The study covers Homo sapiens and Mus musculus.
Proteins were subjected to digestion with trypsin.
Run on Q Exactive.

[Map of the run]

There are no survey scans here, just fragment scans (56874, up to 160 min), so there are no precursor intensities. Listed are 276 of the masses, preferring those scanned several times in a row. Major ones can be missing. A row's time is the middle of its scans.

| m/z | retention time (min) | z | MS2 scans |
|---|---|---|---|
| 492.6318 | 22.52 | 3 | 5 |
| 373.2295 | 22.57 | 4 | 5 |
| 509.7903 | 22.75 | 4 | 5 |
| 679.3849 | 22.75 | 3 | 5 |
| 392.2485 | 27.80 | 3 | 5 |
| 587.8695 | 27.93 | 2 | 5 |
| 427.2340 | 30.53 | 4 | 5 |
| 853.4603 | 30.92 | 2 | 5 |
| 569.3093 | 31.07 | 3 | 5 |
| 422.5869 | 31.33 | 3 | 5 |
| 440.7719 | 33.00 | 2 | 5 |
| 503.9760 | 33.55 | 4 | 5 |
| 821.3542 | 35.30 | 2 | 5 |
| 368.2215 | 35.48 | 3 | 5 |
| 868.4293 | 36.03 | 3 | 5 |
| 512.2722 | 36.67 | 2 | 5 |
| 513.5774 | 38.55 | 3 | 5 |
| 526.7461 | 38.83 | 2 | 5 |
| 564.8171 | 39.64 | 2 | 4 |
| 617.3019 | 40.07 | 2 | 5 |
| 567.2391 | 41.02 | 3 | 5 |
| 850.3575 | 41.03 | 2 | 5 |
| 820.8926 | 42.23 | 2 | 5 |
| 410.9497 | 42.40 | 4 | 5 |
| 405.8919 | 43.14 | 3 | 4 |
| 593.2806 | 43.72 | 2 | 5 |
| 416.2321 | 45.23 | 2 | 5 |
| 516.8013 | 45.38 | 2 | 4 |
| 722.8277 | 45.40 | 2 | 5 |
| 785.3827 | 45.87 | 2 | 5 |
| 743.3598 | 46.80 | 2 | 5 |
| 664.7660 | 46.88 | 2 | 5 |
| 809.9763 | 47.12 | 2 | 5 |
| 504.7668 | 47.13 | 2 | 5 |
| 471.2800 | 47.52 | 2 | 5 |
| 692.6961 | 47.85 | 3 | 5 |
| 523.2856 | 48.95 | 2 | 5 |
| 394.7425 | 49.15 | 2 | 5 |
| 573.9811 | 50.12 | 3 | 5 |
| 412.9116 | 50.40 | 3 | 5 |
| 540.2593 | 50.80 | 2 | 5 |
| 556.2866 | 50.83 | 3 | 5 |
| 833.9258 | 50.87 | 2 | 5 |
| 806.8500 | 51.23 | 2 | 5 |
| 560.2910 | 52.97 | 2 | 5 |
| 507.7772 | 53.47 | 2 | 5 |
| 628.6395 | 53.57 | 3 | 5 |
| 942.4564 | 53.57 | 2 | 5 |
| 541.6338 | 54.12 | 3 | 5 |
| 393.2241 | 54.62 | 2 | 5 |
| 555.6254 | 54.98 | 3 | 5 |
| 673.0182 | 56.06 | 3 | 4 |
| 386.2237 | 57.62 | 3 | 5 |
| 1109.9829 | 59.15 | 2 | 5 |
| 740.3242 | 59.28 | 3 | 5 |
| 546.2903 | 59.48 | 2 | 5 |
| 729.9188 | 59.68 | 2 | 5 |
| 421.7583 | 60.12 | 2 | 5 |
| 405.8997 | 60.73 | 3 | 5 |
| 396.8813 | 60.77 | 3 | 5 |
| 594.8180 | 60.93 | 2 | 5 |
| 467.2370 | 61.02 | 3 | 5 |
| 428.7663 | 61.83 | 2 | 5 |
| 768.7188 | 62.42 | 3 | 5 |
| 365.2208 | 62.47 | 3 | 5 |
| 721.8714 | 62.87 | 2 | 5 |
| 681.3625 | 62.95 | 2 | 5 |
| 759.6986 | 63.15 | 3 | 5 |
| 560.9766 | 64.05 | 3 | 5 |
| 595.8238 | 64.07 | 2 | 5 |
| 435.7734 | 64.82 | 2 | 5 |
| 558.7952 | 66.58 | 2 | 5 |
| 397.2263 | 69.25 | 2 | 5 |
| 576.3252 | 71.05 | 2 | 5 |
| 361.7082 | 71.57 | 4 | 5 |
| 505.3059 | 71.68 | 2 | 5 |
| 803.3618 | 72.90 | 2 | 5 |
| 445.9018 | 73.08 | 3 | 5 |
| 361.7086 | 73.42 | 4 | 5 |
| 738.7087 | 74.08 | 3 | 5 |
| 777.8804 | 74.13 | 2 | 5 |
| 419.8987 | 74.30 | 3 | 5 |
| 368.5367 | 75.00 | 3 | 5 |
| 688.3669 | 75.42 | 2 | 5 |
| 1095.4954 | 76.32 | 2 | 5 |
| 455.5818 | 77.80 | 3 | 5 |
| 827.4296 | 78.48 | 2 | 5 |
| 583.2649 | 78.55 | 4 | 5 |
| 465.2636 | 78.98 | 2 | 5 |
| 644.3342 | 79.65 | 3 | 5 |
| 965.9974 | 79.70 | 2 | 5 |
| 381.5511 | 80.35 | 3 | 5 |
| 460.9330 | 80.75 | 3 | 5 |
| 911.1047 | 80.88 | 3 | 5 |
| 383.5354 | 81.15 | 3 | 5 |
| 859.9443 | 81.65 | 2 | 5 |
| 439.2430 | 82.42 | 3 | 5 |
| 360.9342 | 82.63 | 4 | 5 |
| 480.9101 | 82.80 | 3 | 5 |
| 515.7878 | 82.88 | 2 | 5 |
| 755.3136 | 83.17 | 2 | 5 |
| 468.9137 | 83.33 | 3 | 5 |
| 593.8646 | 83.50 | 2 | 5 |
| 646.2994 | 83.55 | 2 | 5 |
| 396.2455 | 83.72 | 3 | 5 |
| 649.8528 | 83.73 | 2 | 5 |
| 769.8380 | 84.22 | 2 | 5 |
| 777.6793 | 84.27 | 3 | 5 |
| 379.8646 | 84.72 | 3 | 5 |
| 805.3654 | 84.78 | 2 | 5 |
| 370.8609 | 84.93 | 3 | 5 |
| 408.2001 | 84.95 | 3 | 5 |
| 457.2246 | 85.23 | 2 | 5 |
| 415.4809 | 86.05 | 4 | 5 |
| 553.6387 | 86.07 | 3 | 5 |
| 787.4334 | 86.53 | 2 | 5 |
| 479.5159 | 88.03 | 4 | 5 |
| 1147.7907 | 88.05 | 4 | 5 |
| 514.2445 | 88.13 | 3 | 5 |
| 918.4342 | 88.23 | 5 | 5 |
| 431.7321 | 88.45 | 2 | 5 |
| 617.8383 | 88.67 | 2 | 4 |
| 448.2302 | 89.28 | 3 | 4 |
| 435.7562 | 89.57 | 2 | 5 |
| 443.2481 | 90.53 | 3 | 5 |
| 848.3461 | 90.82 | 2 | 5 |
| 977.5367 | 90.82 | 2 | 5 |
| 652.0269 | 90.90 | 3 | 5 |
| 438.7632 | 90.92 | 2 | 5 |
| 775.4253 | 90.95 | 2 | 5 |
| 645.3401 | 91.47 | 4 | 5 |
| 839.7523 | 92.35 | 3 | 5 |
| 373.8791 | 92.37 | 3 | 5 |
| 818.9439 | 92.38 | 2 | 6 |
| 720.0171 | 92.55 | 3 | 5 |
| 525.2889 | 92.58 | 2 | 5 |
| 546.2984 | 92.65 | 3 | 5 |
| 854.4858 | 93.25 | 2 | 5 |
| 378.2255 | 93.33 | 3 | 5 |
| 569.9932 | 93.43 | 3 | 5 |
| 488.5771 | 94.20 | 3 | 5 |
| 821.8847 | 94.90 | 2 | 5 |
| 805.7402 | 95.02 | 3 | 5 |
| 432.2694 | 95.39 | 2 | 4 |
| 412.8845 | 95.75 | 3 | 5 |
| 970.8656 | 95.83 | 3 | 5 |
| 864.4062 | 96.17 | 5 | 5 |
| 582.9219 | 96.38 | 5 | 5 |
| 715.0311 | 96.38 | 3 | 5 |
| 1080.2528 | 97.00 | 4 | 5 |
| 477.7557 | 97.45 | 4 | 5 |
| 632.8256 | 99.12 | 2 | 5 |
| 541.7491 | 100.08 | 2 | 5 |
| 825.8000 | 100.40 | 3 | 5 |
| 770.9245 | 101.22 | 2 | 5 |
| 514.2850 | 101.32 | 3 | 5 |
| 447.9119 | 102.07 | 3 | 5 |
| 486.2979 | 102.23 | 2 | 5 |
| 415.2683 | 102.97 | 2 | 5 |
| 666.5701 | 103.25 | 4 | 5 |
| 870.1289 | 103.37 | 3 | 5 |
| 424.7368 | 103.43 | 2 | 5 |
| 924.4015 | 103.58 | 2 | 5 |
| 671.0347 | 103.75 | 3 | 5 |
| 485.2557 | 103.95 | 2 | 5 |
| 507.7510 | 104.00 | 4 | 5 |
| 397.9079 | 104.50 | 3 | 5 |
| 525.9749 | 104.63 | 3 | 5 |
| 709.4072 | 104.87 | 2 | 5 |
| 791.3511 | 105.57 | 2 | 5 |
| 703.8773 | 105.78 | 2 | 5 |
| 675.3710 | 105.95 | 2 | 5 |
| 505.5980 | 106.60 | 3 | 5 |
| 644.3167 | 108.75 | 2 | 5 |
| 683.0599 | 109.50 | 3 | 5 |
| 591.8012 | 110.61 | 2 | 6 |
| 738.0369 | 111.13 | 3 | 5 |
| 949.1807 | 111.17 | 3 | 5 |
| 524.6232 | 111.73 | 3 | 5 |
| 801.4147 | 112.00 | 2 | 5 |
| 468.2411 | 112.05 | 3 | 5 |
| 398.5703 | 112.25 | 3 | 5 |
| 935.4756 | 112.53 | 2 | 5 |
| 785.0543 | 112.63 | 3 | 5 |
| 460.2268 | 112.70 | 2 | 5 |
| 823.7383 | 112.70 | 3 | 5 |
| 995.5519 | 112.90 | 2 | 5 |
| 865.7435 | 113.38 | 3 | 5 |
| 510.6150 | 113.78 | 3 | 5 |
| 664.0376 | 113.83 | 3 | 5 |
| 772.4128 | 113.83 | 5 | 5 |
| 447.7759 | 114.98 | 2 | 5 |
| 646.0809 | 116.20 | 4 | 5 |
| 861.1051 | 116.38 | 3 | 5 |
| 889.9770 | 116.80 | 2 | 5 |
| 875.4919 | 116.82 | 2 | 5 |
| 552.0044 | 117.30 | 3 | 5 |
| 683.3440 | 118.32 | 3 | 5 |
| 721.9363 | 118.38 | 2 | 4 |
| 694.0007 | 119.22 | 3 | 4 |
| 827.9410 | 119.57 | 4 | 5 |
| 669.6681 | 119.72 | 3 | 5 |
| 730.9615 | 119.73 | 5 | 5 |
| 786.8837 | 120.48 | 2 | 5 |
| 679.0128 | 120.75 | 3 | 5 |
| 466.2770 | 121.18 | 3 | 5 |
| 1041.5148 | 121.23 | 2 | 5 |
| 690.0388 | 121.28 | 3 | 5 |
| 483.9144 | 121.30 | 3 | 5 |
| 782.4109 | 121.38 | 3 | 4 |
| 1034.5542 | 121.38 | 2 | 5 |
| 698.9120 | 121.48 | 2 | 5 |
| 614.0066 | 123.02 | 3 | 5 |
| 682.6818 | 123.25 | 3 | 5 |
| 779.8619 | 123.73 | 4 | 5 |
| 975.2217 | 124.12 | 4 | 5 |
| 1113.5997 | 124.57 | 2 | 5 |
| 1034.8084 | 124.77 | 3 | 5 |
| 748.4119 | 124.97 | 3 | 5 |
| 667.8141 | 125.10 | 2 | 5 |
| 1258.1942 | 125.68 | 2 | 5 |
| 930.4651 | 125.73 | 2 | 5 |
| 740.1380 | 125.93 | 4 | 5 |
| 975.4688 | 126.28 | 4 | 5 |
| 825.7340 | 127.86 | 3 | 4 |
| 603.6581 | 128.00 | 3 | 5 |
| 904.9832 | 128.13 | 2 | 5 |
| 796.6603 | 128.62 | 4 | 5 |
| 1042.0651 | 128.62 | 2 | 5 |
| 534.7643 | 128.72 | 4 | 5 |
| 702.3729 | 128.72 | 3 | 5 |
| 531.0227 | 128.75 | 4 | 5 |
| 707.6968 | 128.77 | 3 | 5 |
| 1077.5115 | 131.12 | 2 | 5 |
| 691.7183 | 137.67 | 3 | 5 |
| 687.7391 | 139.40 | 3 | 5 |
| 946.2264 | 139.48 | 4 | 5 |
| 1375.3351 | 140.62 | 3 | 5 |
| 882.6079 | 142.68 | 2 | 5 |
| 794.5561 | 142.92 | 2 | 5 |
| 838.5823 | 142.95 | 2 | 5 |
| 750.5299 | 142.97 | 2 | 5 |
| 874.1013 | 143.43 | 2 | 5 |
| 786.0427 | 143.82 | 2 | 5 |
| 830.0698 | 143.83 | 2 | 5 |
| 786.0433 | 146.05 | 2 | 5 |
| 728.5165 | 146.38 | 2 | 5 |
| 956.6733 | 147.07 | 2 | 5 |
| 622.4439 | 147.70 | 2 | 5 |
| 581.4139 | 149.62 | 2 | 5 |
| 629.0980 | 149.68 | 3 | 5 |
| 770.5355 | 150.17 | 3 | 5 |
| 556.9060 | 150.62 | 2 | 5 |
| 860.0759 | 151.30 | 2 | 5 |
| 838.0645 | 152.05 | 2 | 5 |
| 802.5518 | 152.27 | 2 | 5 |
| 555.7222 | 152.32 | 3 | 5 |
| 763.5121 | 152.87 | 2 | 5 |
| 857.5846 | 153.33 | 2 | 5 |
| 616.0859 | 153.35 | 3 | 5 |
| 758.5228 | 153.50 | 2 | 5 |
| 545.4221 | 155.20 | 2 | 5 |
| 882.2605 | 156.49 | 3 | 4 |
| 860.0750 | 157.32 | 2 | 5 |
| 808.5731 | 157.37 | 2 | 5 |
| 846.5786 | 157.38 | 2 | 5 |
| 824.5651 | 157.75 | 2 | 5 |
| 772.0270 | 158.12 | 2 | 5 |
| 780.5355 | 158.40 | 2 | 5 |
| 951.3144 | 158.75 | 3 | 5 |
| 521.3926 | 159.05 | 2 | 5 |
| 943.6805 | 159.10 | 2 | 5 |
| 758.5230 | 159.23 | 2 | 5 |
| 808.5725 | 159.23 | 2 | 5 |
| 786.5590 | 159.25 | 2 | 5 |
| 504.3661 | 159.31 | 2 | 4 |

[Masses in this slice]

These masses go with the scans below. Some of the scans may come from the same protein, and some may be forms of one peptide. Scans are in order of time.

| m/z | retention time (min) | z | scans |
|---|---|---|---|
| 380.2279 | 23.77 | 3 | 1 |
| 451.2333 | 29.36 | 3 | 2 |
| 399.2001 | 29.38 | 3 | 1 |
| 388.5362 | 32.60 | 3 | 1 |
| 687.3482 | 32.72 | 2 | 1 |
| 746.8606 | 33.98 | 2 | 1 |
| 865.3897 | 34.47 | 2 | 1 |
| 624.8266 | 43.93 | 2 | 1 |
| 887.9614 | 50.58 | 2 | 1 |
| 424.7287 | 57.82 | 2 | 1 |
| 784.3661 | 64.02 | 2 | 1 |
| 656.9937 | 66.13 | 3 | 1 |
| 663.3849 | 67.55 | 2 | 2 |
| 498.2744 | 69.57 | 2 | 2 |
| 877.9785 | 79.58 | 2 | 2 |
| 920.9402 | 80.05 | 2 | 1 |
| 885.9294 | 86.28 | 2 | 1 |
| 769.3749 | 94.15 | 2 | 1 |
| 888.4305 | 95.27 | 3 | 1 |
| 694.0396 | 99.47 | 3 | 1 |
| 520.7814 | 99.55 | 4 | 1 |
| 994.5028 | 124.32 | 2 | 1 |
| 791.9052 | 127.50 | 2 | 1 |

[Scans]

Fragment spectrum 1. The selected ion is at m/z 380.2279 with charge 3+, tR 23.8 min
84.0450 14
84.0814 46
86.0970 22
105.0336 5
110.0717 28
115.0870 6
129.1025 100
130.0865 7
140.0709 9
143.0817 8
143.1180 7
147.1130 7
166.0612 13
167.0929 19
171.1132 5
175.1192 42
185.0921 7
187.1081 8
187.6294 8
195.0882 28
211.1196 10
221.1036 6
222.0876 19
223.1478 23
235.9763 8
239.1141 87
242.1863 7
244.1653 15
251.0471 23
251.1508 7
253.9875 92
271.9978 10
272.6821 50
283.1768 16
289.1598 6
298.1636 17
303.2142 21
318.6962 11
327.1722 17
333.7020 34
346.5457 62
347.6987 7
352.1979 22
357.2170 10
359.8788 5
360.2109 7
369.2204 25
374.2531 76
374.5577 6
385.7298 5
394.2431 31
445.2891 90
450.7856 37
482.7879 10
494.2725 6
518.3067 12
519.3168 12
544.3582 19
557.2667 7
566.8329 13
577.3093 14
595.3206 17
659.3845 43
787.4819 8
Ions assigned: 175.1192 (y1) | 303.2142 (y2) | 374.2531 (y3) | 187.6294 (y3^2) | 445.2891 (y4) | 223.1478 (y4^2) | 544.3582 (y5) | 272.6821 (y5^2) | 659.3845 (y6) | 787.4819 (y7) | 394.2431 (y7^2) | 450.7856 (y8^2) | 519.3168 (y9^2) | 346.5457 (y9^3) | 239.1141 (b2) | 352.1979 (b3) | 595.3206 (b5) | 298.1636 (b5^2) | 347.6987 (b6^2) | 482.7879 (b9^2) | 385.7298 (y7-NH3^2) | 221.1036 (b2-H2O) | 577.3093 (b5-H2O) | 289.1598 (b5-H2O^2) | 211.1196 (a2) | 115.0870 (int. AA-CO) | 143.0817 (int. AA) | 143.1180 (int. VA-CO) | 171.1132 (int. VA) | 242.1863 (int. IK) | 251.1508 (int. HI) | 494.2725 (int. HIKD) | 84.0814 (immonium K-NH3) | 86.0970 (immonium L/I) | 110.0717 (immonium H)
Candidate peptides:
  THIKDVAAKR, 99%
Source protein: Phosphatidylinositol 4-phosphate 3-kinase C2 domain-containing subunit alpha (PIK3C2A, O00443)

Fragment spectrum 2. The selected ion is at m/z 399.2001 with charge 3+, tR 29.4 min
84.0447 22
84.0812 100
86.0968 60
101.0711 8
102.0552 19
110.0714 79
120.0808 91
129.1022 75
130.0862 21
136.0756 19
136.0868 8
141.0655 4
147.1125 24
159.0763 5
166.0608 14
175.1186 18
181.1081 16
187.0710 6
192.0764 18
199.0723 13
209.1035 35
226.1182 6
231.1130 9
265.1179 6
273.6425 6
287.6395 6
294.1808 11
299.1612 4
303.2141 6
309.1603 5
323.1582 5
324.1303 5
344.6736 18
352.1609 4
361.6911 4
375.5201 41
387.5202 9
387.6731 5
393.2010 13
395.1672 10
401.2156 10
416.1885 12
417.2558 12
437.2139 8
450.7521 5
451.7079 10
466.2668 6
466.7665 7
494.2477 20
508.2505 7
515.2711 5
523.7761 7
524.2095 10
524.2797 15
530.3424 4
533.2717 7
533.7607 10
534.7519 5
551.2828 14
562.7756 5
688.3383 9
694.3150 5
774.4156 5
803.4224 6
Ions assigned: 147.1125 (y1) | 294.1808 (y2) | 551.2828 (y4) | 688.3383 (y5) | 344.6736 (y5^2) | 401.2156 (y6^2) | 494.2477 (y8^2) | 562.7756 (y9^2) | 375.5201 (y9^3) | 209.1035 (b2) | 395.1672 (b4) | 508.2505 (b5) | 323.1582 (b6^2) | 451.7079 (b8^2) | 129.1022 (y1-H2O) | 130.0862 (y1-NH3) | 533.2717 (y4-H2O) | 181.1081 (a2) | 159.0763 (int. GE-CO) | 187.0710 (int. GE) | 324.1303 (int. HGE) | 437.2139 (int. HGEL) | 84.0447 (immonium E-H2O) | 84.0812 (immonium K-NH3) | 86.0968 (immonium L/I) | 101.0711 (immonium Q) | 102.0552 (immonium E) | 110.0714 (immonium H) | 120.0808 (immonium F)
Candidate peptides:
  AHGELHEQFK, 99%
Source protein: Dedicator of cytokinesis protein 7 (DOCK7, Q96N67)

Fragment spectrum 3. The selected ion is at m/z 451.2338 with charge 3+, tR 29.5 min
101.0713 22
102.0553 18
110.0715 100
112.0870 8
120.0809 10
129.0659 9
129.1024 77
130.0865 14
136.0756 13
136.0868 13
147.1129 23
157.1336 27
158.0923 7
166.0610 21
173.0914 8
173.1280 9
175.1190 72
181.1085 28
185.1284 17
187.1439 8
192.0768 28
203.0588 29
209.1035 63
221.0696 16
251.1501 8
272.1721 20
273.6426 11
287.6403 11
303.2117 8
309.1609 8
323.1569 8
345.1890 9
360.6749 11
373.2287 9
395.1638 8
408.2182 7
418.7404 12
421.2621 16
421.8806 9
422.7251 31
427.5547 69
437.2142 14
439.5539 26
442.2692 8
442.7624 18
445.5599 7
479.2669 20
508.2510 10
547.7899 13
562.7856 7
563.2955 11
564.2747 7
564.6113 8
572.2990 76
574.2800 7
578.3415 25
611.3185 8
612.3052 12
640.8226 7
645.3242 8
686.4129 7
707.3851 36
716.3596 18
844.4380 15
Compared with scan 2, the neutral mass is about 156.10 Da heavier. Shared peaks include scan 2's b2, b4, b5 and b6^2. Shifted by that mass, divided by the ion's charge: scan 2's y1 to 303.2117 (y2 here), y4 to 707.3851 (y5 here), y5 to 844.4380 (y6 here), y5^2 to 422.7251 (y6^2 here), y6^2 to 479.2669 (y7^2 here).
Ions assigned: 175.1190 (y1) | 303.2117 (y2) | 578.3415 (y4) | 707.3851 (y5) | 844.4380 (y6) | 422.7251 (y6^2) | 479.2669 (y7^2) | 572.2990 (y9^2) | 640.8226 (y10^2) | 427.5547 (y10^3) | 209.1035 (b2) | 395.1638 (b4) | 508.2510 (b5) | 323.1569 (b6^2) | 158.0923 (y1-NH3) | 345.1890 (y5-H2O^2) | 563.2955 (y9-H2O^2) | 181.1085 (a2) | 445.5599 (precursor-NH3^3) | 251.1501 (int. LH) | 437.2142 (int. HGEL) | 101.0713 (immonium Q) | 102.0553 (immonium E) | 110.0715 (immonium H) | 112.0870 (immonium R-NH3) | 120.0809 (immonium F)
Candidate peptides:
  AHGELHEQFKR, 99%
Source protein: Dedicator of cytokinesis protein 7 (DOCK7, Q96N67)

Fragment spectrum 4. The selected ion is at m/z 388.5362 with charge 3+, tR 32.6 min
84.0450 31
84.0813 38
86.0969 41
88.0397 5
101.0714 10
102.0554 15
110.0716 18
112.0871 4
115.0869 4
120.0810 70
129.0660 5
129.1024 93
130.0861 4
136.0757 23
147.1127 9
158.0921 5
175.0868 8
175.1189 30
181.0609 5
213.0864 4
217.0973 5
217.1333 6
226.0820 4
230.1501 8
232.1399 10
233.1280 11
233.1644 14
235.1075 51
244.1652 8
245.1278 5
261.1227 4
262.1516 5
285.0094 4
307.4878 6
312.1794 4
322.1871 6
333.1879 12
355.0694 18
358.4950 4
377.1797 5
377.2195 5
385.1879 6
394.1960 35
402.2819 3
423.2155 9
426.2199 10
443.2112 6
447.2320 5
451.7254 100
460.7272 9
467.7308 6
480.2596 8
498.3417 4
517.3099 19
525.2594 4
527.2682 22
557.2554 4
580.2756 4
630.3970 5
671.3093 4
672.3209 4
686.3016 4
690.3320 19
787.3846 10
Ions assigned: 175.1189 (y1) | 312.1794 (y2) | 426.2199 (y3) | 527.2682 (y4) | 690.3320 (y5) | 787.3846 (y6) | 394.1960 (y6^2) | 467.7308 (y7^2) | 230.1501 (b2) | 377.2195 (b3) | 158.0921 (y1-NH3) | 672.3209 (y5-H2O) | 385.1879 (y6-H2O^2) | 84.0813 (immonium K-NH3) | 110.0716 (immonium H) | 112.0871 (immonium R-NH3) | 120.0810 (immonium F) | 136.0757 (immonium Y)
Candidate peptides:
  TKFPYTNHR, 99%
Source protein: Phosphatidylinositol 4-phosphate 3-kinase C2 domain-containing subunit alpha (PIK3C2A, O00443)

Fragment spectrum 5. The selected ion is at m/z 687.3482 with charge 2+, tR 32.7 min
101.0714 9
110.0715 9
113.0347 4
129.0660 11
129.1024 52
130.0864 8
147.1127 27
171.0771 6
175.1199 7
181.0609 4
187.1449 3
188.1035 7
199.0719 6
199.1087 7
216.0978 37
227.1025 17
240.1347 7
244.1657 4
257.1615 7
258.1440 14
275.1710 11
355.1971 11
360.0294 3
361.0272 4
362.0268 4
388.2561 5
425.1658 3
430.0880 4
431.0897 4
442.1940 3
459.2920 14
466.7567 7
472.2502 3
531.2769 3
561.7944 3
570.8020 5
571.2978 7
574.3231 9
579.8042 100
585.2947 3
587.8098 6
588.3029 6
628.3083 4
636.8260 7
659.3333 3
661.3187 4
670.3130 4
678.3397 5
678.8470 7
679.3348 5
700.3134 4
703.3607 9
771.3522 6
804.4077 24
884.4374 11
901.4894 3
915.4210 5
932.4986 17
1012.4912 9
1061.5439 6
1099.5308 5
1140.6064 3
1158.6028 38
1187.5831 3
Ions assigned: 147.1127 (y1) | 275.1710 (y2) | 388.2561 (y3) | 459.2920 (y4) | 574.3231 (y5) | 703.3607 (y6) | 804.4077 (y7) | 932.4986 (y8) | 466.7567 (y8^2) | 1061.5439 (y9) | 531.2769 (y9^2) | 1158.6028 (y10) | 579.8042 (y10^2) | 636.8260 (y11^2) | 216.0978 (b2) | 442.1940 (b4) | 1099.5308 (b10) | 129.1024 (y1-H2O) | 130.0864 (y1-NH3) | 257.1615 (y2-H2O) | 258.1440 (y2-NH3) | 570.8020 (y10-H2O^2) | 628.3083 (y11-NH3^2) | 199.0719 (b2-NH3) | 425.1658 (b4-NH3) | 188.1035 (a2) | 678.3397 (precursor-H2O^2) | 199.1087 (int. PE-CO) | 227.1025 (int. PE) | 355.1971 (int. PEK) | 700.3134 (int. PEKTED) | 101.0714 (immonium Q) | 678.8470 (precursor-H2O^2 13C)
Candidate peptides:
  TNPEKTEDALQK, 99%
Source protein: F-actin-uncapping protein LRRC16A (CARMIL1, Q5VZK9)

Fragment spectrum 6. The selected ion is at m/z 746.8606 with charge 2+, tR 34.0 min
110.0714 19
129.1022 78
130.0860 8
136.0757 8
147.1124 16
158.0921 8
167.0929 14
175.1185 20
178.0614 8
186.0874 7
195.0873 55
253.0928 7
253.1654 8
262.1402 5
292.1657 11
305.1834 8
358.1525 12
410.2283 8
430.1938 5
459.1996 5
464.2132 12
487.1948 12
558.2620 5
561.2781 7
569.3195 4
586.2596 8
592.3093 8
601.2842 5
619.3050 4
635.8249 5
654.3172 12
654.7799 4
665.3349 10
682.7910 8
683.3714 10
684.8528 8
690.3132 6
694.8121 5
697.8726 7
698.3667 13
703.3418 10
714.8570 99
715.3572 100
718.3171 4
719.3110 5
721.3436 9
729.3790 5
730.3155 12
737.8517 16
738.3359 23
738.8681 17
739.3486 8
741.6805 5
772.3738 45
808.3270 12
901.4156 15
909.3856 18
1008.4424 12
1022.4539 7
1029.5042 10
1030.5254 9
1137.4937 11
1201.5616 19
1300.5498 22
Ions assigned: 175.1185 (y1) | 561.2781 (y5) | 772.3738 (y7) | 901.4156 (y8) | 1201.5616 (y11) | 601.2842 (y11^2) | 665.3349 (y12^2) | 292.1657 (b2) | 464.2132 (b4) | 592.3093 (b5) | 721.3436 (b6) | 1029.5042 (b9) | 158.0921 (y1-NH3) | 703.3418 (b6-H2O) | 737.8517 (precursor-H2O^2) | 430.1938 (int. GDKE) | 136.0757 (immonium Y)
Candidate peptides:
  YKGDKEPNPASMR, 90%
Source protein: Ral GTPase-activating protein subunit beta (RALGAPB, Q86X10)

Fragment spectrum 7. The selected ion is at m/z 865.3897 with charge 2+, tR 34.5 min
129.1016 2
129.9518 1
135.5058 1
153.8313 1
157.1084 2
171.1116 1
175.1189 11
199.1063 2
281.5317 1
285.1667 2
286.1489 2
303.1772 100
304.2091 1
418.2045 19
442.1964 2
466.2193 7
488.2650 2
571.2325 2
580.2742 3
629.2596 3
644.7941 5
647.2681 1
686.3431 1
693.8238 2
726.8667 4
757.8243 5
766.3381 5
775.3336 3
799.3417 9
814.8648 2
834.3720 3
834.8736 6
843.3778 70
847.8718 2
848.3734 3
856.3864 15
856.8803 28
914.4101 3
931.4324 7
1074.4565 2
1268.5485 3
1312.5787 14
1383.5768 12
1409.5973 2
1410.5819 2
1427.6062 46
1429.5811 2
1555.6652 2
Ions assigned: 175.1189 (y1) | 303.1772 (y2) | 418.2045 (y3) | 647.2681 (y5) | 775.3336 (y6) | 931.4324 (y7) | 466.2193 (y7^2) | 580.2742 (y9^2) | 644.7941 (y10^2) | 766.3381 (y12^2) | 814.8648 (y13^2) | 199.1063 (b2) | 442.1964 (b4) | 571.2325 (b5) | 799.3417 (b7) | 1312.5787 (b11) | 1427.6062 (b12) | 1555.6652 (b13) | 157.1084 (y1-H2O) | 285.1667 (y2-H2O) | 286.1489 (y2-NH3) | 629.2596 (y5-H2O) | 914.4101 (y7-NH3) | 757.8243 (y12-NH3^2) | 1409.5973 (b12-H2O) | 1410.5819 (b12-NH3) | 171.1116 (a2) | 856.3864 (precursor-H2O^2) | 856.8803 (precursor-NH3^2)
Candidate peptides:
  TPNEEIDRQNDDQR, 99%
Source protein: Dedicator of cytokinesis protein 7 (DOCK7, Q96N67)

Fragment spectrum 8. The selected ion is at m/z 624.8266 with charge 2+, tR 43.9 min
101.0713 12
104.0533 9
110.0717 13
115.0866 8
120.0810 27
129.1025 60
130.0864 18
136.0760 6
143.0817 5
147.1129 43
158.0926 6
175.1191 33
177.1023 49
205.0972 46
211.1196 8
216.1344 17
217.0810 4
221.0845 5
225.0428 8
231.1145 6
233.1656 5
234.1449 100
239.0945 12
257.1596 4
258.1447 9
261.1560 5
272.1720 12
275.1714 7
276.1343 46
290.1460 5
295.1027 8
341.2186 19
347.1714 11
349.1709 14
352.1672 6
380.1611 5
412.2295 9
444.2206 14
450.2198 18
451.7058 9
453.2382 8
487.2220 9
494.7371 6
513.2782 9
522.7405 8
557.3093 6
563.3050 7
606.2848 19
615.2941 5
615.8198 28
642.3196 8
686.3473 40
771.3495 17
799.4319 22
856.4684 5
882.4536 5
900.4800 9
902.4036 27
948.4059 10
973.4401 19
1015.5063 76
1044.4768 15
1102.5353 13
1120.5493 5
Ions assigned: 147.1129 (y1) | 234.1449 (y2) | 349.1709 (y3) | 450.2198 (y4) | 563.3050 (y5) | 444.2206 (b4) | 557.3093 (b5) | 686.3473 (b6) | 799.4319 (b7) | 900.4800 (b8) | 1015.5063 (b9) | 1102.5353 (b10) | 129.1025 (y1-H2O) | 130.0864 (y1-NH3) | 216.1344 (y2-H2O) | 211.1196 (b2-NH3) | 615.8198 (precursor-H2O^2) | 217.0810 (int. TD)
Candidate peptides:
  ARTDLEITDSK, 99%
Source protein: Phosphatidylinositol 4-phosphate 3-kinase C2 domain-containing subunit alpha (PIK3C2A, O00443)

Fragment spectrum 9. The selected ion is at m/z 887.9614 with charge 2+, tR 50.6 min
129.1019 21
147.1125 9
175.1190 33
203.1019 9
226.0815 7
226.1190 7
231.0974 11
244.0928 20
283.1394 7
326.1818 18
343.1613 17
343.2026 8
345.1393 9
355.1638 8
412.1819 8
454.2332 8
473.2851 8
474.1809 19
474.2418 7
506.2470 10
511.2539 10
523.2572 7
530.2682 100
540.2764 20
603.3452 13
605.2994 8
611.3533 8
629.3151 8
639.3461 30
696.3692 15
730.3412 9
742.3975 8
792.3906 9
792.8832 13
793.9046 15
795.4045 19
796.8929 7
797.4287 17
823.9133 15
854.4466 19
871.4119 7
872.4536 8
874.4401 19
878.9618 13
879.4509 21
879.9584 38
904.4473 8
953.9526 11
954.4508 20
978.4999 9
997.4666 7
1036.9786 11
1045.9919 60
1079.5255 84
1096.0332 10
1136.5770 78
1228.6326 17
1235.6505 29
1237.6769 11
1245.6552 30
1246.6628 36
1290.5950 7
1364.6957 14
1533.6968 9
Ions assigned: 175.1190 (y1) | 530.2682 (y6) | 797.4287 (y9) | 854.4466 (y10) | 1136.5770 (y13) | 1235.6505 (y14) | 1364.6957 (y15) | 795.4045 (y17^2) | 823.9133 (y18^2) | 540.2764 (b5) | 639.3461 (b6) | 696.3692 (b7) | 978.4999 (b10) | 1245.6552 (b13) | 523.2572 (b5-NH3) | 904.4473 (b9-NH3) | 1228.6326 (b13-NH3) | 792.3906 (b18-NH3^2) | 611.3533 (a6) | 878.9618 (precursor-H2O^2) | 879.4509 (precursor-NH3^2) | 226.1190 (int. PQ) | 283.1394 (int. GPQ) | 355.1638 (int. PQE) | 412.1819 (int. GPQE) | 454.2332 (int. PQEV) | 511.2539 (int. PQEVG) | 879.9584 (precursor-NH3^2 13C) | 1246.6628 (b13 13C)
Candidate peptides:
  KGPQEVGPQGPAVPSGGGR, 99%
Source protein: Chromosome transmission fidelity protein 18 homolog (CHTF18, Q8WVB6)

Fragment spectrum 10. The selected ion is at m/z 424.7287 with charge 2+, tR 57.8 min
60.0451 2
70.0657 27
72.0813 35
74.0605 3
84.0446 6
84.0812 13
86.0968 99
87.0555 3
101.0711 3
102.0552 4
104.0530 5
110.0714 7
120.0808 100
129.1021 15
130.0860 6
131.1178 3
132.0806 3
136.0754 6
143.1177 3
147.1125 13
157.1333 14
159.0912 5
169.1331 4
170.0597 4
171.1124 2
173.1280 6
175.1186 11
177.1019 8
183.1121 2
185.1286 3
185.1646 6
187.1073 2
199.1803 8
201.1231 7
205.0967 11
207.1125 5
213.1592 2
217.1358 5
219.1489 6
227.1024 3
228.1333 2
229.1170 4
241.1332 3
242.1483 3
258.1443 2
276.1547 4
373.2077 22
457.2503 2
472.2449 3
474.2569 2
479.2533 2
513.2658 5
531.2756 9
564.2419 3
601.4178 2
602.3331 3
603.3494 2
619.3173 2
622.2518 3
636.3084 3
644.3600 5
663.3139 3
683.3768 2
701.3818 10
Ions assigned: 147.1125 (y1) | 276.1547 (y2) | 373.2077 (y3) | 474.2569 (y4) | 531.2756 (y5) | 644.3600 (y6) | 701.3818 (y7) | 205.0967 (b2) | 129.1021 (y1-H2O) | 130.0860 (y1-NH3) | 258.1443 (y2-H2O) | 229.1170 (y4-NH3^2) | 513.2658 (y5-H2O) | 683.3768 (y7-H2O) | 177.1019 (a2) | 143.1177 (int. GL-CO) | 171.1124 (int. GL) | 227.1024 (int. PE) | 228.1333 (int. GLG) | 70.0657 (immonium P) | 74.0605 (immonium T) | 84.0446 (immonium E-H2O) | 84.0812 (immonium K-NH3) | 86.0968 (immonium L/I) | 102.0552 (immonium E) | 120.0808 (immonium F)
Candidate peptides:
  FGLGTPEK, 99%
Source protein: F-actin-uncapping protein LRRC16A (CARMIL1, Q5VZK9)

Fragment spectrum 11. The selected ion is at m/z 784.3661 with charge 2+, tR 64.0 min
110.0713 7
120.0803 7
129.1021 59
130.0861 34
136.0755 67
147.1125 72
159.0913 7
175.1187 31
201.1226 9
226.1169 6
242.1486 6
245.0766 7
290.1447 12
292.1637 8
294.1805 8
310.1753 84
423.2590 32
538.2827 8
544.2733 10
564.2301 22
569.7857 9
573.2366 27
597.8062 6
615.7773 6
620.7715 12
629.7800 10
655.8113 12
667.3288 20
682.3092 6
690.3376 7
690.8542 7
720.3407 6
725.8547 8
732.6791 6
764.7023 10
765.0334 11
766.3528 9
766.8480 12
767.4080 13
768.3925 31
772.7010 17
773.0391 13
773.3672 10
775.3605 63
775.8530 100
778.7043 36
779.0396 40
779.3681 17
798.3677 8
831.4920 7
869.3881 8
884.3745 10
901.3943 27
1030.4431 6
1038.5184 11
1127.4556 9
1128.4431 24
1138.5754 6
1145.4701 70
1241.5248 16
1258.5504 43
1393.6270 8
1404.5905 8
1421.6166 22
Ions assigned: 147.1125 (y1) | 310.1753 (y2) | 423.2590 (y3) | 538.2827 (y4) | 667.3288 (y5) | 869.3881 (y7) | 1138.5754 (y9) | 569.7857 (y9^2) | 655.8113 (y11^2) | 720.3407 (y12^2) | 901.3943 (b8) | 1030.4431 (b9) | 1145.4701 (b10) | 573.2366 (b10^2) | 1258.5504 (b11) | 629.7800 (b11^2) | 1421.6166 (b12) | 129.1021 (y1-H2O) | 130.0861 (y1-NH3) | 292.1637 (y2-H2O) | 682.3092 (b6-NH3) | 884.3745 (b8-NH3) | 1127.4556 (b10-H2O) | 1128.4431 (b10-NH3) | 564.2301 (b10-H2O^2) | 1241.5248 (b11-NH3) | 620.7715 (b11-H2O^2) | 1404.5905 (b12-NH3) | 1393.6270 (a12) | 775.3605 (precursor-H2O^2) | 775.8530 (precursor-NH3^2) | 201.1226 (int. LS) | 245.0766 (int. DE) | 136.0755 (immonium Y)
Candidate peptides:
  QEGDRLSDEDLYK, 99%
Source protein: Dedicator of cytokinesis protein 7 (DOCK7, Q96N67)

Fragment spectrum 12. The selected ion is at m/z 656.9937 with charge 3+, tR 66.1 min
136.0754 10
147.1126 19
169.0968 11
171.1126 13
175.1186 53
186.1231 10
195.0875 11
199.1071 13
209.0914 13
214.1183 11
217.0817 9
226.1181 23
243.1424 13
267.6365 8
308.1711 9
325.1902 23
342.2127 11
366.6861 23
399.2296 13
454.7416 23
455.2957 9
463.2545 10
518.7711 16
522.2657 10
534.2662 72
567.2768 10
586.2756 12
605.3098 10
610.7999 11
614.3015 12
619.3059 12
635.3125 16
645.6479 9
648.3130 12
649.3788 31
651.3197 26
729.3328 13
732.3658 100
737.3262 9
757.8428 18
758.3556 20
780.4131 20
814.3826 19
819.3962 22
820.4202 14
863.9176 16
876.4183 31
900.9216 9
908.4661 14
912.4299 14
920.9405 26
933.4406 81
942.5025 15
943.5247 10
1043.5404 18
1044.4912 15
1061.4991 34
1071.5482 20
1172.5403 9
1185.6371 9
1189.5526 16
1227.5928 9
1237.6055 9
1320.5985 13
Ions assigned: 175.1186 (y1) | 534.2662 (y4) | 267.6365 (y4^2) | 635.3125 (y5) | 732.3658 (y6) | 366.6861 (y6^2) | 819.3962 (y7) | 876.4183 (y8) | 933.4406 (y9) | 1061.4991 (y10) | 1189.5526 (y11) | 1320.5985 (y12) | 729.3328 (y13^2) | 757.8428 (y14^2) | 814.3826 (y15^2) | 863.9176 (y16^2) | 920.9405 (y17^2) | 243.1424 (b2) | 342.2127 (b3) | 455.2957 (b4) | 649.3788 (b6) | 325.1902 (b6^2) | 780.4131 (b7) | 908.4661 (b8) | 454.7416 (b8^2) | 518.7711 (b9^2) | 1237.6055 (b12) | 619.3059 (b12^2) | 1172.5403 (y11-NH3) | 586.2756 (y11-H2O^2) | 912.4299 (y17-NH3^2) | 226.1181 (b2-NH3) | 567.2768 (b11-NH3^2) | 610.7999 (b12-NH3^2) | 651.3197 (precursor-NH3^3) | 171.1126 (int. LG) | 186.1231 (int. NV-CO) | 195.0875 (int. GH) | 199.1071 (int. PT) | 214.1183 (int. NV) | 308.1711 (int. LGH)
Candidate peptides:
  KNVLGHMQQGGSPTPFDR, 99%
Source protein: ATP-dependent 6-phosphofructokinase, muscle type (PFKM, P08237)

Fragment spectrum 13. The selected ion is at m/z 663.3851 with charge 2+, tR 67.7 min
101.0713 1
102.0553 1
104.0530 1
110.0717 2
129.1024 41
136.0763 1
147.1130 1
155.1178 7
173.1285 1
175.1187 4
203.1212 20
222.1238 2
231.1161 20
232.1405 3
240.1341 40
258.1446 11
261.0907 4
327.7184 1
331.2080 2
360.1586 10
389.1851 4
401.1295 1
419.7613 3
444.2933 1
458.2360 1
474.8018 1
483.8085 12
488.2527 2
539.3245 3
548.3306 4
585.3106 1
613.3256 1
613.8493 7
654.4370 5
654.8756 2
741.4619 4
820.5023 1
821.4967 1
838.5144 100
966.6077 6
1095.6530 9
Ions assigned: 175.1187 (y1) | 232.1405 (y2) | 331.2080 (y3) | 444.2933 (y4) | 327.7184 (y6^2) | 741.4619 (y7) | 838.5144 (y8) | 419.7613 (y8^2) | 966.6077 (y9) | 483.8085 (y9^2) | 1095.6530 (y10) | 548.3306 (y10^2) | 613.8493 (y11^2) | 231.1161 (b2) | 360.1586 (b3) | 488.2527 (b4) | 585.3106 (b5) | 820.5023 (y8-H2O) | 474.8018 (y9-H2O^2) | 539.3245 (y10-H2O^2) | 203.1212 (a2) | 654.8756 (precursor-NH3^2) | 240.1341 (int. EK-H2O) | 258.1446 (int. EK) | 261.0907 (int. ME) | 389.1851 (int. MEK) | 102.0553 (immonium E) | 104.0530 (immonium M)
Candidate peptides:
  VMEKPSPLLVGR, 99%
Source protein: Ras GTPase-activating protein-binding protein 1 (G3BP1, Q13283) (or a close relative)

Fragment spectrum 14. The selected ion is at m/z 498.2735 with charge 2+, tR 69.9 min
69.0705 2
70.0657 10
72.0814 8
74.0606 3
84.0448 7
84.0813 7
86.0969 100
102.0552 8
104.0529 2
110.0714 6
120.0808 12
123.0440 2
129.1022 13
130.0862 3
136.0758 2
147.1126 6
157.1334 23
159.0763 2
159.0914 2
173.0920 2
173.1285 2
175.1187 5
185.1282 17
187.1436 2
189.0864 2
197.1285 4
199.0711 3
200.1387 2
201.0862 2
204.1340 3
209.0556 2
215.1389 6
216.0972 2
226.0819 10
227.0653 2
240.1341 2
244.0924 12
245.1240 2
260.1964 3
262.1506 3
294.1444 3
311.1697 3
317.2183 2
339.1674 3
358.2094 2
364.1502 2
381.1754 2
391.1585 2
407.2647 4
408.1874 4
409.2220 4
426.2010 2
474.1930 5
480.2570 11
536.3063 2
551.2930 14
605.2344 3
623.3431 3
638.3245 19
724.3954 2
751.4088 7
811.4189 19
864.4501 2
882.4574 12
Ions assigned: 147.1126 (y1) | 260.1964 (y2) | 407.2647 (y3) | 536.3063 (y4) | 623.3431 (y5) | 811.4189 (y7) | 882.4574 (y8) | 185.1282 (b2) | 129.1022 (y1-H2O) | 130.0862 (y1-NH3) | 864.4501 (y8-H2O) | 157.1334 (a2) | 159.0763 (int. AS) | 189.0864 (int. ST) | 364.1502 (int. SEF) | 74.0606 (immonium T) | 84.0448 (immonium E-H2O) | 84.0813 (immonium K-NH3) | 86.0969 (immonium L/I) | 102.0552 (immonium E) | 120.0808 (immonium F)
Candidate peptides:
  IASTSEFLK, 99%
Source protein: Phosphatidylinositol 4-phosphate 3-kinase C2 domain-containing subunit alpha (PIK3C2A, O00443)
Looks chimeric with: ENLSAAFSR, 2+, precursor 497.75. Ions: 175.1187 (y1) | 244.0924 (b2) | 262.1506 (y2) | 409.2220 (y3) | 480.2570 (y4) | 551.2930 (y5) | 638.3245 (y6) | 751.4088 (y7)

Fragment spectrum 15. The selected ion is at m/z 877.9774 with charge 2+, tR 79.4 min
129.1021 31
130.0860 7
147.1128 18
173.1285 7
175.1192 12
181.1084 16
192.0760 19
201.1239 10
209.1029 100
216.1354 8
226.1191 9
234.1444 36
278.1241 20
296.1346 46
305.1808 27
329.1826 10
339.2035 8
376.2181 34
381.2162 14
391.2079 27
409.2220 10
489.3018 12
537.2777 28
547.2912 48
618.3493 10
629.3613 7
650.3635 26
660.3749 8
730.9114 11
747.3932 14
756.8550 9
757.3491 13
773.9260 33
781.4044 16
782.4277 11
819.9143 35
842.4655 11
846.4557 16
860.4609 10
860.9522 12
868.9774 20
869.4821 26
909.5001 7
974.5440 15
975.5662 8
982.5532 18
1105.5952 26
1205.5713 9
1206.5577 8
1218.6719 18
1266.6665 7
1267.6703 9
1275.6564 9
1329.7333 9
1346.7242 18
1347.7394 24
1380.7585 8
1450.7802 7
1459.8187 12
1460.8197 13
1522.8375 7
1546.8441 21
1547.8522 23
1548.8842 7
Ions assigned: 147.1128 (y1) | 234.1444 (y2) | 305.1808 (y3) | 376.2181 (y4) | 489.3018 (y5) | 618.3493 (y6) | 747.3932 (y7) | 846.4557 (y8) | 974.5440 (y9) | 1105.5952 (y10) | 1218.6719 (y11) | 1346.7242 (y12) | 1459.8187 (y13) | 1546.8441 (y14) | 773.9260 (y14^2) | 842.4655 (y15^2) | 209.1029 (b2) | 296.1346 (b3) | 409.2220 (b4) | 537.2777 (b5) | 650.3635 (b6) | 781.4044 (b7) | 909.5001 (b8) | 1266.6665 (b11) | 1450.7802 (b13) | 129.1021 (y1-H2O) | 130.0860 (y1-NH3) | 216.1354 (y2-H2O) | 1329.7333 (y12-NH3) | 278.1241 (b3-H2O) | 391.2079 (b4-H2O) | 181.1084 (a2) | 868.9774 (precursor-H2O^2) | 173.1285 (int. SI-CO) | 201.1239 (int. SI) | 329.1826 (int. SIQ) | 869.4821 (precursor-H2O^2 13C) | 1267.6703 (b11 13C) | 1347.7394 (y12 13C) | 1460.8197 (y13 13C) | 1547.8522 (y14 13C)
Candidate peptides:
  AHSIQIMKVEEIAASK, 99%
Source protein: Large ribosomal subunit protein eL20 (RPL18A, Q02543)

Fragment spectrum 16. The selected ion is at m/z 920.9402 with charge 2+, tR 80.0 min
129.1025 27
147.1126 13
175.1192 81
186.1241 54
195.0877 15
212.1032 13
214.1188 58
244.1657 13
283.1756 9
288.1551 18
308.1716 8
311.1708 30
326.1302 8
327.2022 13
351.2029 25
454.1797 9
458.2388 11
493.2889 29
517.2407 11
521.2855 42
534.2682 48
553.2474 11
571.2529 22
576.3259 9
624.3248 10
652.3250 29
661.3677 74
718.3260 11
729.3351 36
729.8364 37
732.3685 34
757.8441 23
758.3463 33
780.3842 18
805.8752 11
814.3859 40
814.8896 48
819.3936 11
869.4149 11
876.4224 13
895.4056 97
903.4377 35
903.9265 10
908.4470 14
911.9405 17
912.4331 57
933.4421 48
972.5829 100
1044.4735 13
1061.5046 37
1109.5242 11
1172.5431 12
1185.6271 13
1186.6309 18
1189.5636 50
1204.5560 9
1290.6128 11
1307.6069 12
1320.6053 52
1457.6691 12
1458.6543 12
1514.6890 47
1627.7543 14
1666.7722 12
Compared with scan 12, this peptide measures about 128.09 Da lighter. Shared peaks include that scan's y8, y9, y10, y11, y12, y13^2, y14^2 and y15^2. Shifted by that mass: that scan's b3 to 214.1188 (b2 here), b4 to 327.2022 (b3 here), b6 to 521.2855 (b5 here), b7 to 652.3250 (b6 here), b8 to 780.3842 (b7 here).
Ions assigned: 175.1192 (y1) | 534.2682 (y4) | 732.3685 (y6) | 819.3936 (y7) | 876.4224 (y8) | 933.4421 (y9) | 1061.5046 (y10) | 1189.5636 (y11) | 1320.6053 (y12) | 1457.6691 (y13) | 729.3351 (y13^2) | 1514.6890 (y14) | 757.8441 (y14^2) | 1627.7543 (y15) | 814.3859 (y15^2) | 214.1188 (b2) | 327.2022 (b3) | 521.2855 (b5) | 652.3250 (b6) | 780.3842 (b7) | 908.4470 (b8) | 1109.5242 (b11) | 1307.6069 (b13) | 1666.7722 (b16) | 517.2407 (y4-NH3) | 1044.4735 (y10-NH3) | 1172.5431 (y11-NH3) | 805.8752 (y15-NH3^2) | 186.1241 (a2) | 493.2889 (a5) | 911.9405 (precursor-H2O^2) | 912.4331 (precursor-NH3^2) | 195.0877 (int. GH) | 308.1716 (int. LGH) | 326.1302 (int. GHM) | 729.8364 (y13^2 13C) | 758.3463 (y14^2 13C) | 814.8896 (y15^2 13C)
Candidate peptides:
  NVLGHMQQGGSPTPFDR, 99%
Source protein: ATP-dependent 6-phosphofructokinase, muscle type (PFKM, P08237)

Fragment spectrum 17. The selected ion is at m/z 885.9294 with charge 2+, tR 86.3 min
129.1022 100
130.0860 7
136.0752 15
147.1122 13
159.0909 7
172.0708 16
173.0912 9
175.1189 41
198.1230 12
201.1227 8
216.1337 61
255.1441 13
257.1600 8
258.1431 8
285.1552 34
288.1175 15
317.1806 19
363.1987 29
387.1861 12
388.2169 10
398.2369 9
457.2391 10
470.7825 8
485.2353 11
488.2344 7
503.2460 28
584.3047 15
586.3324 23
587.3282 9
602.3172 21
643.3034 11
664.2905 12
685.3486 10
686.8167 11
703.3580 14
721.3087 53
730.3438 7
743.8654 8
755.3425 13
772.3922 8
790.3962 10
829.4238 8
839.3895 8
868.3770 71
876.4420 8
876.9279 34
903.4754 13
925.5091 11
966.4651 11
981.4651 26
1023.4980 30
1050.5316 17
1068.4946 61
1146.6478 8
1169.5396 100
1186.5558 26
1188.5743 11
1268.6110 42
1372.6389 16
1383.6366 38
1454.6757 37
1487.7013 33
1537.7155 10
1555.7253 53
Ions assigned: 175.1189 (y1) | 363.1987 (y3) | 664.2905 (y6) | 721.3087 (y7) | 868.3770 (y8) | 981.4651 (y9) | 1068.4946 (y10) | 1169.5396 (y11) | 1268.6110 (y12) | 1383.6366 (y13) | 1454.6757 (y14) | 1555.7253 (y15) | 216.1337 (b2) | 317.1806 (b3) | 388.2169 (b4) | 503.2460 (b5) | 602.3172 (b6) | 703.3580 (b7) | 790.3962 (b8) | 903.4754 (b9) | 1050.5316 (b10) | 1537.7155 (y15-H2O) | 198.1230 (b2-H2O) | 485.2353 (b5-H2O) | 584.3047 (b6-H2O) | 685.3486 (b7-H2O) | 772.3922 (b8-H2O) | 387.1861 (b8-NH3^2) | 876.9279 (precursor-H2O^2) | 173.0912 (int. TA) | 201.1227 (int. VT) | 288.1175 (int. TAD)
Candidate peptides:
  SKTADVTSLFGGEDTSR, 99%
Source protein: Phosphatidylinositol 4-phosphate 3-kinase C2 domain-containing subunit alpha (PIK3C2A, O00443)

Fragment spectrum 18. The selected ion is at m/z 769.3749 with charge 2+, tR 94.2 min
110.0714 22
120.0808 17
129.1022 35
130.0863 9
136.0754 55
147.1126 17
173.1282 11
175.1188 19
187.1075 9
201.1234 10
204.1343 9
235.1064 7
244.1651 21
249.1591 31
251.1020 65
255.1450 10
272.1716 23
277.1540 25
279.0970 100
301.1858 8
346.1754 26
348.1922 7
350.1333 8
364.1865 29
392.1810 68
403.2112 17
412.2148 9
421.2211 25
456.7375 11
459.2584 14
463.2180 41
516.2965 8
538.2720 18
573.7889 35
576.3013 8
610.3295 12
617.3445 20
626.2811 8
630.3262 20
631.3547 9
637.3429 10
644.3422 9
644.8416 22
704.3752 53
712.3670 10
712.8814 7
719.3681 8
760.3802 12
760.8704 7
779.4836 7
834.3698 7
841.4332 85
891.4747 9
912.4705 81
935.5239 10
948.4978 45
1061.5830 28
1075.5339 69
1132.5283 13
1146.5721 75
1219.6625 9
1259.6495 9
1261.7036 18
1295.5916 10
Ions assigned: 175.1188 (y1) | 272.1716 (y2) | 403.2112 (y3) | 516.2965 (y4) | 617.3445 (y5) | 704.3752 (y6) | 841.4332 (y7) | 421.2211 (y7^2) | 912.4705 (y8) | 456.7375 (y8^2) | 1075.5339 (y9) | 538.2720 (y9^2) | 1146.5721 (y10) | 573.7889 (y10^2) | 1259.6495 (y11) | 630.3262 (y11^2) | 279.0970 (b2) | 392.1810 (b3) | 463.2180 (b4) | 626.2811 (b5) | 834.3698 (b7) | 255.1450 (y2-NH3) | 412.2148 (y7-H2O^2) | 251.1020 (a2) | 364.1865 (a3) | 235.1064 (int. AY) | 249.1591 (int. YI-CO) | 277.1540 (int. YI) | 348.1922 (int. YIA) | 110.0714 (immonium H) | 136.0754 (immonium Y)
Candidate peptides:
  DYIAYAHSTIMPR, 99%
Source protein: DNA replication licensing factor MCM4 (MCM4, P33991)

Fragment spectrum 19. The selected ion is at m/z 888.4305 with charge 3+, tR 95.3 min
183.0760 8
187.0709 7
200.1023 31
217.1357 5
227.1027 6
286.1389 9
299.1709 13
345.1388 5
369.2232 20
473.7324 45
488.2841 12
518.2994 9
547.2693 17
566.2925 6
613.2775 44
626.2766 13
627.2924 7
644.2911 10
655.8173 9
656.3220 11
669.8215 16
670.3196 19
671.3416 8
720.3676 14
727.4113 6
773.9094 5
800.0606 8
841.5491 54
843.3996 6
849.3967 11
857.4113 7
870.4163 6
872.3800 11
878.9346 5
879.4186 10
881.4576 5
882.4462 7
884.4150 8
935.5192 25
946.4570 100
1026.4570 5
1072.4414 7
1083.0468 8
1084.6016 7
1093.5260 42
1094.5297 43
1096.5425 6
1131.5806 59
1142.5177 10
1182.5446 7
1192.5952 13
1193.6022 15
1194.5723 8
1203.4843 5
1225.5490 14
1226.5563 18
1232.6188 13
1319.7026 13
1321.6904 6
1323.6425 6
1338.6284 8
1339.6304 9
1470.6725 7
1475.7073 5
Ions assigned: 518.2994 (y4) | 720.3676 (y6) | 849.3967 (y7) | 946.4570 (y8) | 473.7324 (y8^2) | 1093.5260 (y9) | 547.2693 (y9^2) | 1192.5952 (y10) | 1323.6425 (y11) | 200.1023 (b2) | 299.1709 (b3) | 1225.5490 (b10) | 613.2775 (b10^2) | 1338.6284 (b11) | 669.8215 (b11^2) | 183.0760 (b2-NH3) | 227.1027 (int. PE) | 670.3196 (b11^2 13C) | 1094.5297 (y9 13C) | 1193.6022 (y10 13C) | 1226.5563 (b10 13C) | 1339.6304 (b11 13C)
Candidate peptides:
  AQVYNKQDYDLMVFPESDSQKR selected as M+2, 90%
Source protein: Phosphatidylinositol 4-phosphate 3-kinase C2 domain-containing subunit alpha (PIK3C2A, O00443)

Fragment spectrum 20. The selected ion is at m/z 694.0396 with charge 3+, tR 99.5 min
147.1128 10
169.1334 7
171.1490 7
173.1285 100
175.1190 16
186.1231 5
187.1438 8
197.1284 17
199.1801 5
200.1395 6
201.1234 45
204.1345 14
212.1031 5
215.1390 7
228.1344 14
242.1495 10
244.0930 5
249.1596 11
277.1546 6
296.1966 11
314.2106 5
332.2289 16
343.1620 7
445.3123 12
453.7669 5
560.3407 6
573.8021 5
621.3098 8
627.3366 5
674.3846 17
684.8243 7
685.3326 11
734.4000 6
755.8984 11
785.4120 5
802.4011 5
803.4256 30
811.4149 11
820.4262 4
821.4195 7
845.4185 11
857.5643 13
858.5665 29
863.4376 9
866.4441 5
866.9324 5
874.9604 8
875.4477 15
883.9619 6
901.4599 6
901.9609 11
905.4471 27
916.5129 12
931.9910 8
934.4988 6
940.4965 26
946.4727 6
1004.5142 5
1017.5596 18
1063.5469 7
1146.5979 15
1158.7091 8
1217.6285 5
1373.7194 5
Ions assigned: 147.1128 (y1) | 204.1345 (y2) | 332.2289 (y3) | 445.3123 (y4) | 560.3407 (y5) | 674.3846 (y6) | 803.4256 (y7) | 916.5129 (y8) | 1017.5596 (y9) | 1146.5979 (y10) | 573.8021 (y10^2) | 1373.7194 (y12) | 755.8984 (y13^2) | 883.9619 (y15^2) | 940.4965 (y16^2) | 627.3366 (y16^3) | 201.1234 (b2) | 314.2106 (b3) | 821.4195 (b7) | 934.4988 (b8) | 1063.5469 (b9) | 186.1231 (y2-H2O) | 785.4120 (y7-H2O) | 811.4149 (y14-NH3^2) | 875.4477 (y15-NH3^2) | 931.9910 (y16-NH3^2) | 296.1966 (b3-H2O) | 173.1285 (a2) | 187.1438 (int. TL-CO) | 197.1284 (int. TL-H2O) | 200.1395 (int. NL-CO) | 215.1390 (int. TL) | 228.1344 (int. NL) | 242.1495 (int. IQ) | 244.0930 (int. EN) | 343.1620 (int. NDI)
Candidate peptides:
  SIIQQHNLETLENDIKGK, 99%
Source protein: Phosphatidylinositol 4-phosphate 3-kinase C2 domain-containing subunit alpha (PIK3C2A, O00443)

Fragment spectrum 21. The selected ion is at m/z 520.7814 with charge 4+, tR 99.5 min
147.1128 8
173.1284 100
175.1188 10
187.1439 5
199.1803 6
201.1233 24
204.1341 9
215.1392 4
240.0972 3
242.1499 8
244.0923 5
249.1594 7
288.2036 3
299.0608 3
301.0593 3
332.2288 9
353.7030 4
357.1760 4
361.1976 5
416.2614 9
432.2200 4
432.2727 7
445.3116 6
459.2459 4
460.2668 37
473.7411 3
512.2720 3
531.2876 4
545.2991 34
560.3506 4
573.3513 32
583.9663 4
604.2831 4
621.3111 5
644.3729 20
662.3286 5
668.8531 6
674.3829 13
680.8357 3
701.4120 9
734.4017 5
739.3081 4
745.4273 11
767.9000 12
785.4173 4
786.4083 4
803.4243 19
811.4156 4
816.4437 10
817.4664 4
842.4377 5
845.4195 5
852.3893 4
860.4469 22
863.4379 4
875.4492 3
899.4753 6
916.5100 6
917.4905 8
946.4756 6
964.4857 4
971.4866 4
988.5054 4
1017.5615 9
The same neutral mass as scan 20, at another charge and at about the same time. Recurring here: scan 20's y1, y2, y3, y4, y6, y7, y8 and y9.
Ions assigned: 147.1128 (y1) | 204.1341 (y2) | 332.2288 (y3) | 445.3116 (y4) | 674.3829 (y6) | 803.4243 (y7) | 916.5100 (y8) | 1017.5615 (y9) | 201.1233 (b2) | 785.4173 (y7-H2O) | 899.4753 (y8-NH3) | 811.4156 (y14-NH3^2) | 875.4492 (y15-NH3^2) | 917.4905 (b8-NH3) | 459.2459 (b8-NH3^2) | 173.1284 (a2) | 357.1760 (int. NLE)
Candidate peptides:
  SIIQQHNLETLENDIKGK, 99%
Source protein: Phosphatidylinositol 4-phosphate 3-kinase C2 domain-containing subunit alpha (PIK3C2A, O00443)
Looks chimeric with: RGFVLQDTVEQLR, 3+, precursor 520.96. Ions: 175.1188 (y1) | 288.2036 (y2) | 361.1976 (b3) | 416.2614 (y3) | 460.2668 (b4) | 573.3513 (b5) | 644.3729 (y5) | 701.4120 (b6) | 860.4469 (y7) | 988.5054 (y8)

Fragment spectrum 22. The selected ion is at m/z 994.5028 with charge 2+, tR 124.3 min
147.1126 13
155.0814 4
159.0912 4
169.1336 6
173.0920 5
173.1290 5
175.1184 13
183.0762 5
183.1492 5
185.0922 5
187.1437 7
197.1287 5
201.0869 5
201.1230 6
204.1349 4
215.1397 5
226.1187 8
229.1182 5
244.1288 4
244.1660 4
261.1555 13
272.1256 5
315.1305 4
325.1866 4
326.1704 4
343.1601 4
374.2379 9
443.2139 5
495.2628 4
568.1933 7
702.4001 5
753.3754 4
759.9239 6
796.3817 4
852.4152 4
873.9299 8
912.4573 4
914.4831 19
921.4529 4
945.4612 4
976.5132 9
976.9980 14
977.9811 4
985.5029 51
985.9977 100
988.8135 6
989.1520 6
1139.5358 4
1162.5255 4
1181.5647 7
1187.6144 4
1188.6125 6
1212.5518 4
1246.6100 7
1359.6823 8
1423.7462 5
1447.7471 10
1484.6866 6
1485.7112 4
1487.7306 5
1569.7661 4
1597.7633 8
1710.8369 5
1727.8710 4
Ions assigned: no assignments
Candidate peptides: no peptide assigned

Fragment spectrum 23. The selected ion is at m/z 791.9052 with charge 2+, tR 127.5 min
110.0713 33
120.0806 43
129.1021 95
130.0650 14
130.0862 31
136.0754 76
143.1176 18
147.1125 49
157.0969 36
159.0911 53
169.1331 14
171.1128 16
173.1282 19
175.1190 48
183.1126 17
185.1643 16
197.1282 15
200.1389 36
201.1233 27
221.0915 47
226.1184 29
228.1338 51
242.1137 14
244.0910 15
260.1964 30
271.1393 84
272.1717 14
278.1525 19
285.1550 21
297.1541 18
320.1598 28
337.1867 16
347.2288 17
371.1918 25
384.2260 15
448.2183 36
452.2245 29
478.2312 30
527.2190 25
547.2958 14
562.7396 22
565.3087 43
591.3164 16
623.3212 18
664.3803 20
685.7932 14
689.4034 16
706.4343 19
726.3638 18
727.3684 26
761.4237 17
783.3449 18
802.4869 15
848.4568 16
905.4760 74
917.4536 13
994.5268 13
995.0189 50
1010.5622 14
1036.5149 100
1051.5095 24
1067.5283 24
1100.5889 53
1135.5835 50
Ions assigned: 147.1125 (y1) | 278.1525 (y2) | 478.2312 (y4) | 591.3164 (y5) | 761.4237 (y7) | 848.4568 (y8) | 905.4760 (y9) | 1036.5149 (y10) | 1135.5835 (y11) | 221.0915 (b2) | 320.1598 (b3) | 448.2183 (b4) | 129.1021 (y1-H2O) | 130.0862 (y1-NH3) | 623.3212 (y12-H2O^2) | 285.1550 (int. GVQ) | 384.2260 (int. GVQV) | 136.0754 (immonium Y)
Candidate peptides:
  YGVQVMGSGLLAEMK, 99%
Source protein: F-actin-uncapping protein LRRC16A (CARMIL1, Q5VZK9)

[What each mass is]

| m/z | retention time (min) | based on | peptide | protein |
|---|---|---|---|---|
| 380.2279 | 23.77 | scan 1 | THIKDVAAKR | PIK3C2A |
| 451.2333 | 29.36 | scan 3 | AHGELHEQFKR | DOCK7 |
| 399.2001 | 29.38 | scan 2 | AHGELHEQFK | DOCK7 |
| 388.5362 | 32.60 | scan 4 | TKFPYTNHR | PIK3C2A |
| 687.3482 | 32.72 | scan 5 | TNPEKTEDALQK | CARMIL1 |
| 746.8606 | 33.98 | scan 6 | YKGDKEPNPASMR | RALGAPB |
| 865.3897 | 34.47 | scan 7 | TPNEEIDRQNDDQR | DOCK7 |
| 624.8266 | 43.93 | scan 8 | ARTDLEITDSK | PIK3C2A |
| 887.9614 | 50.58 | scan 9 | KGPQEVGPQGPAVPSGGGR | CHTF18 |
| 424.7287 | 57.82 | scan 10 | FGLGTPEK | CARMIL1 |
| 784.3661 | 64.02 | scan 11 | QEGDRLSDEDLYK | DOCK7 |
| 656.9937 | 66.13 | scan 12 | KNVLGHMQQGGSPTPFDR | PFKM |
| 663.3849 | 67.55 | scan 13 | VMEKPSPLLVGR | G3BP1 (or a close relative) |
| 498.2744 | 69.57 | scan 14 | IASTSEFLK | PIK3C2A |
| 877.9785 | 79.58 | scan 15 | AHSIQIMKVEEIAASK | RPL18A |
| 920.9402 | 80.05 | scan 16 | NVLGHMQQGGSPTPFDR | PFKM |
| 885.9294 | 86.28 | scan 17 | SKTADVTSLFGGEDTSR | PIK3C2A |
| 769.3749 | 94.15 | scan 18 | DYIAYAHSTIMPR | MCM4 |
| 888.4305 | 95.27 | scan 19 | AQVYNKQDYDLMVFPESDSQKR selected as M+2 | PIK3C2A |
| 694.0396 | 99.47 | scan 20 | SIIQQHNLETLENDIKGK | PIK3C2A |
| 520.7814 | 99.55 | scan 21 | SIIQQHNLETLENDIKGK | PIK3C2A |
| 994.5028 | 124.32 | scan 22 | unlabelled | - |
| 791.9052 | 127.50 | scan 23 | YGVQVMGSGLLAEMK | CARMIL1 |

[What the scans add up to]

- Scans 1, 4, 8, 14, 17, 19, 20 and 21: 7 peptides of Phosphatidylinositol 4-phosphate 3-kinase C2 domain-containing subunit alpha (PIK3C2A, O00443). These scans cover residues 65-86, 230-238, 242-252, 393-401, 612-628, 857-874 and 1494-1503 of its 1686 residues.
- Scans 2, 3, 7 and 11: 4 peptides of Dedicator of cytokinesis protein 7 (DOCK7, Q96N67). These scans cover residues 214-227, 475-487 and 1953-1963 of its 2140 residues.
- Scans 5, 10 and 23: 3 peptides of F-actin-uncapping protein LRRC16A (CARMIL1, Q5VZK9). These scans cover residues 645-656, 1158-1172 and 1224-1231 of its 1371 residues.
- Scans 12 and 16: 2 peptides of ATP-dependent 6-phosphofructokinase, muscle type (PFKM, P08237). These scans cover residues 656-673 of its 780 residues.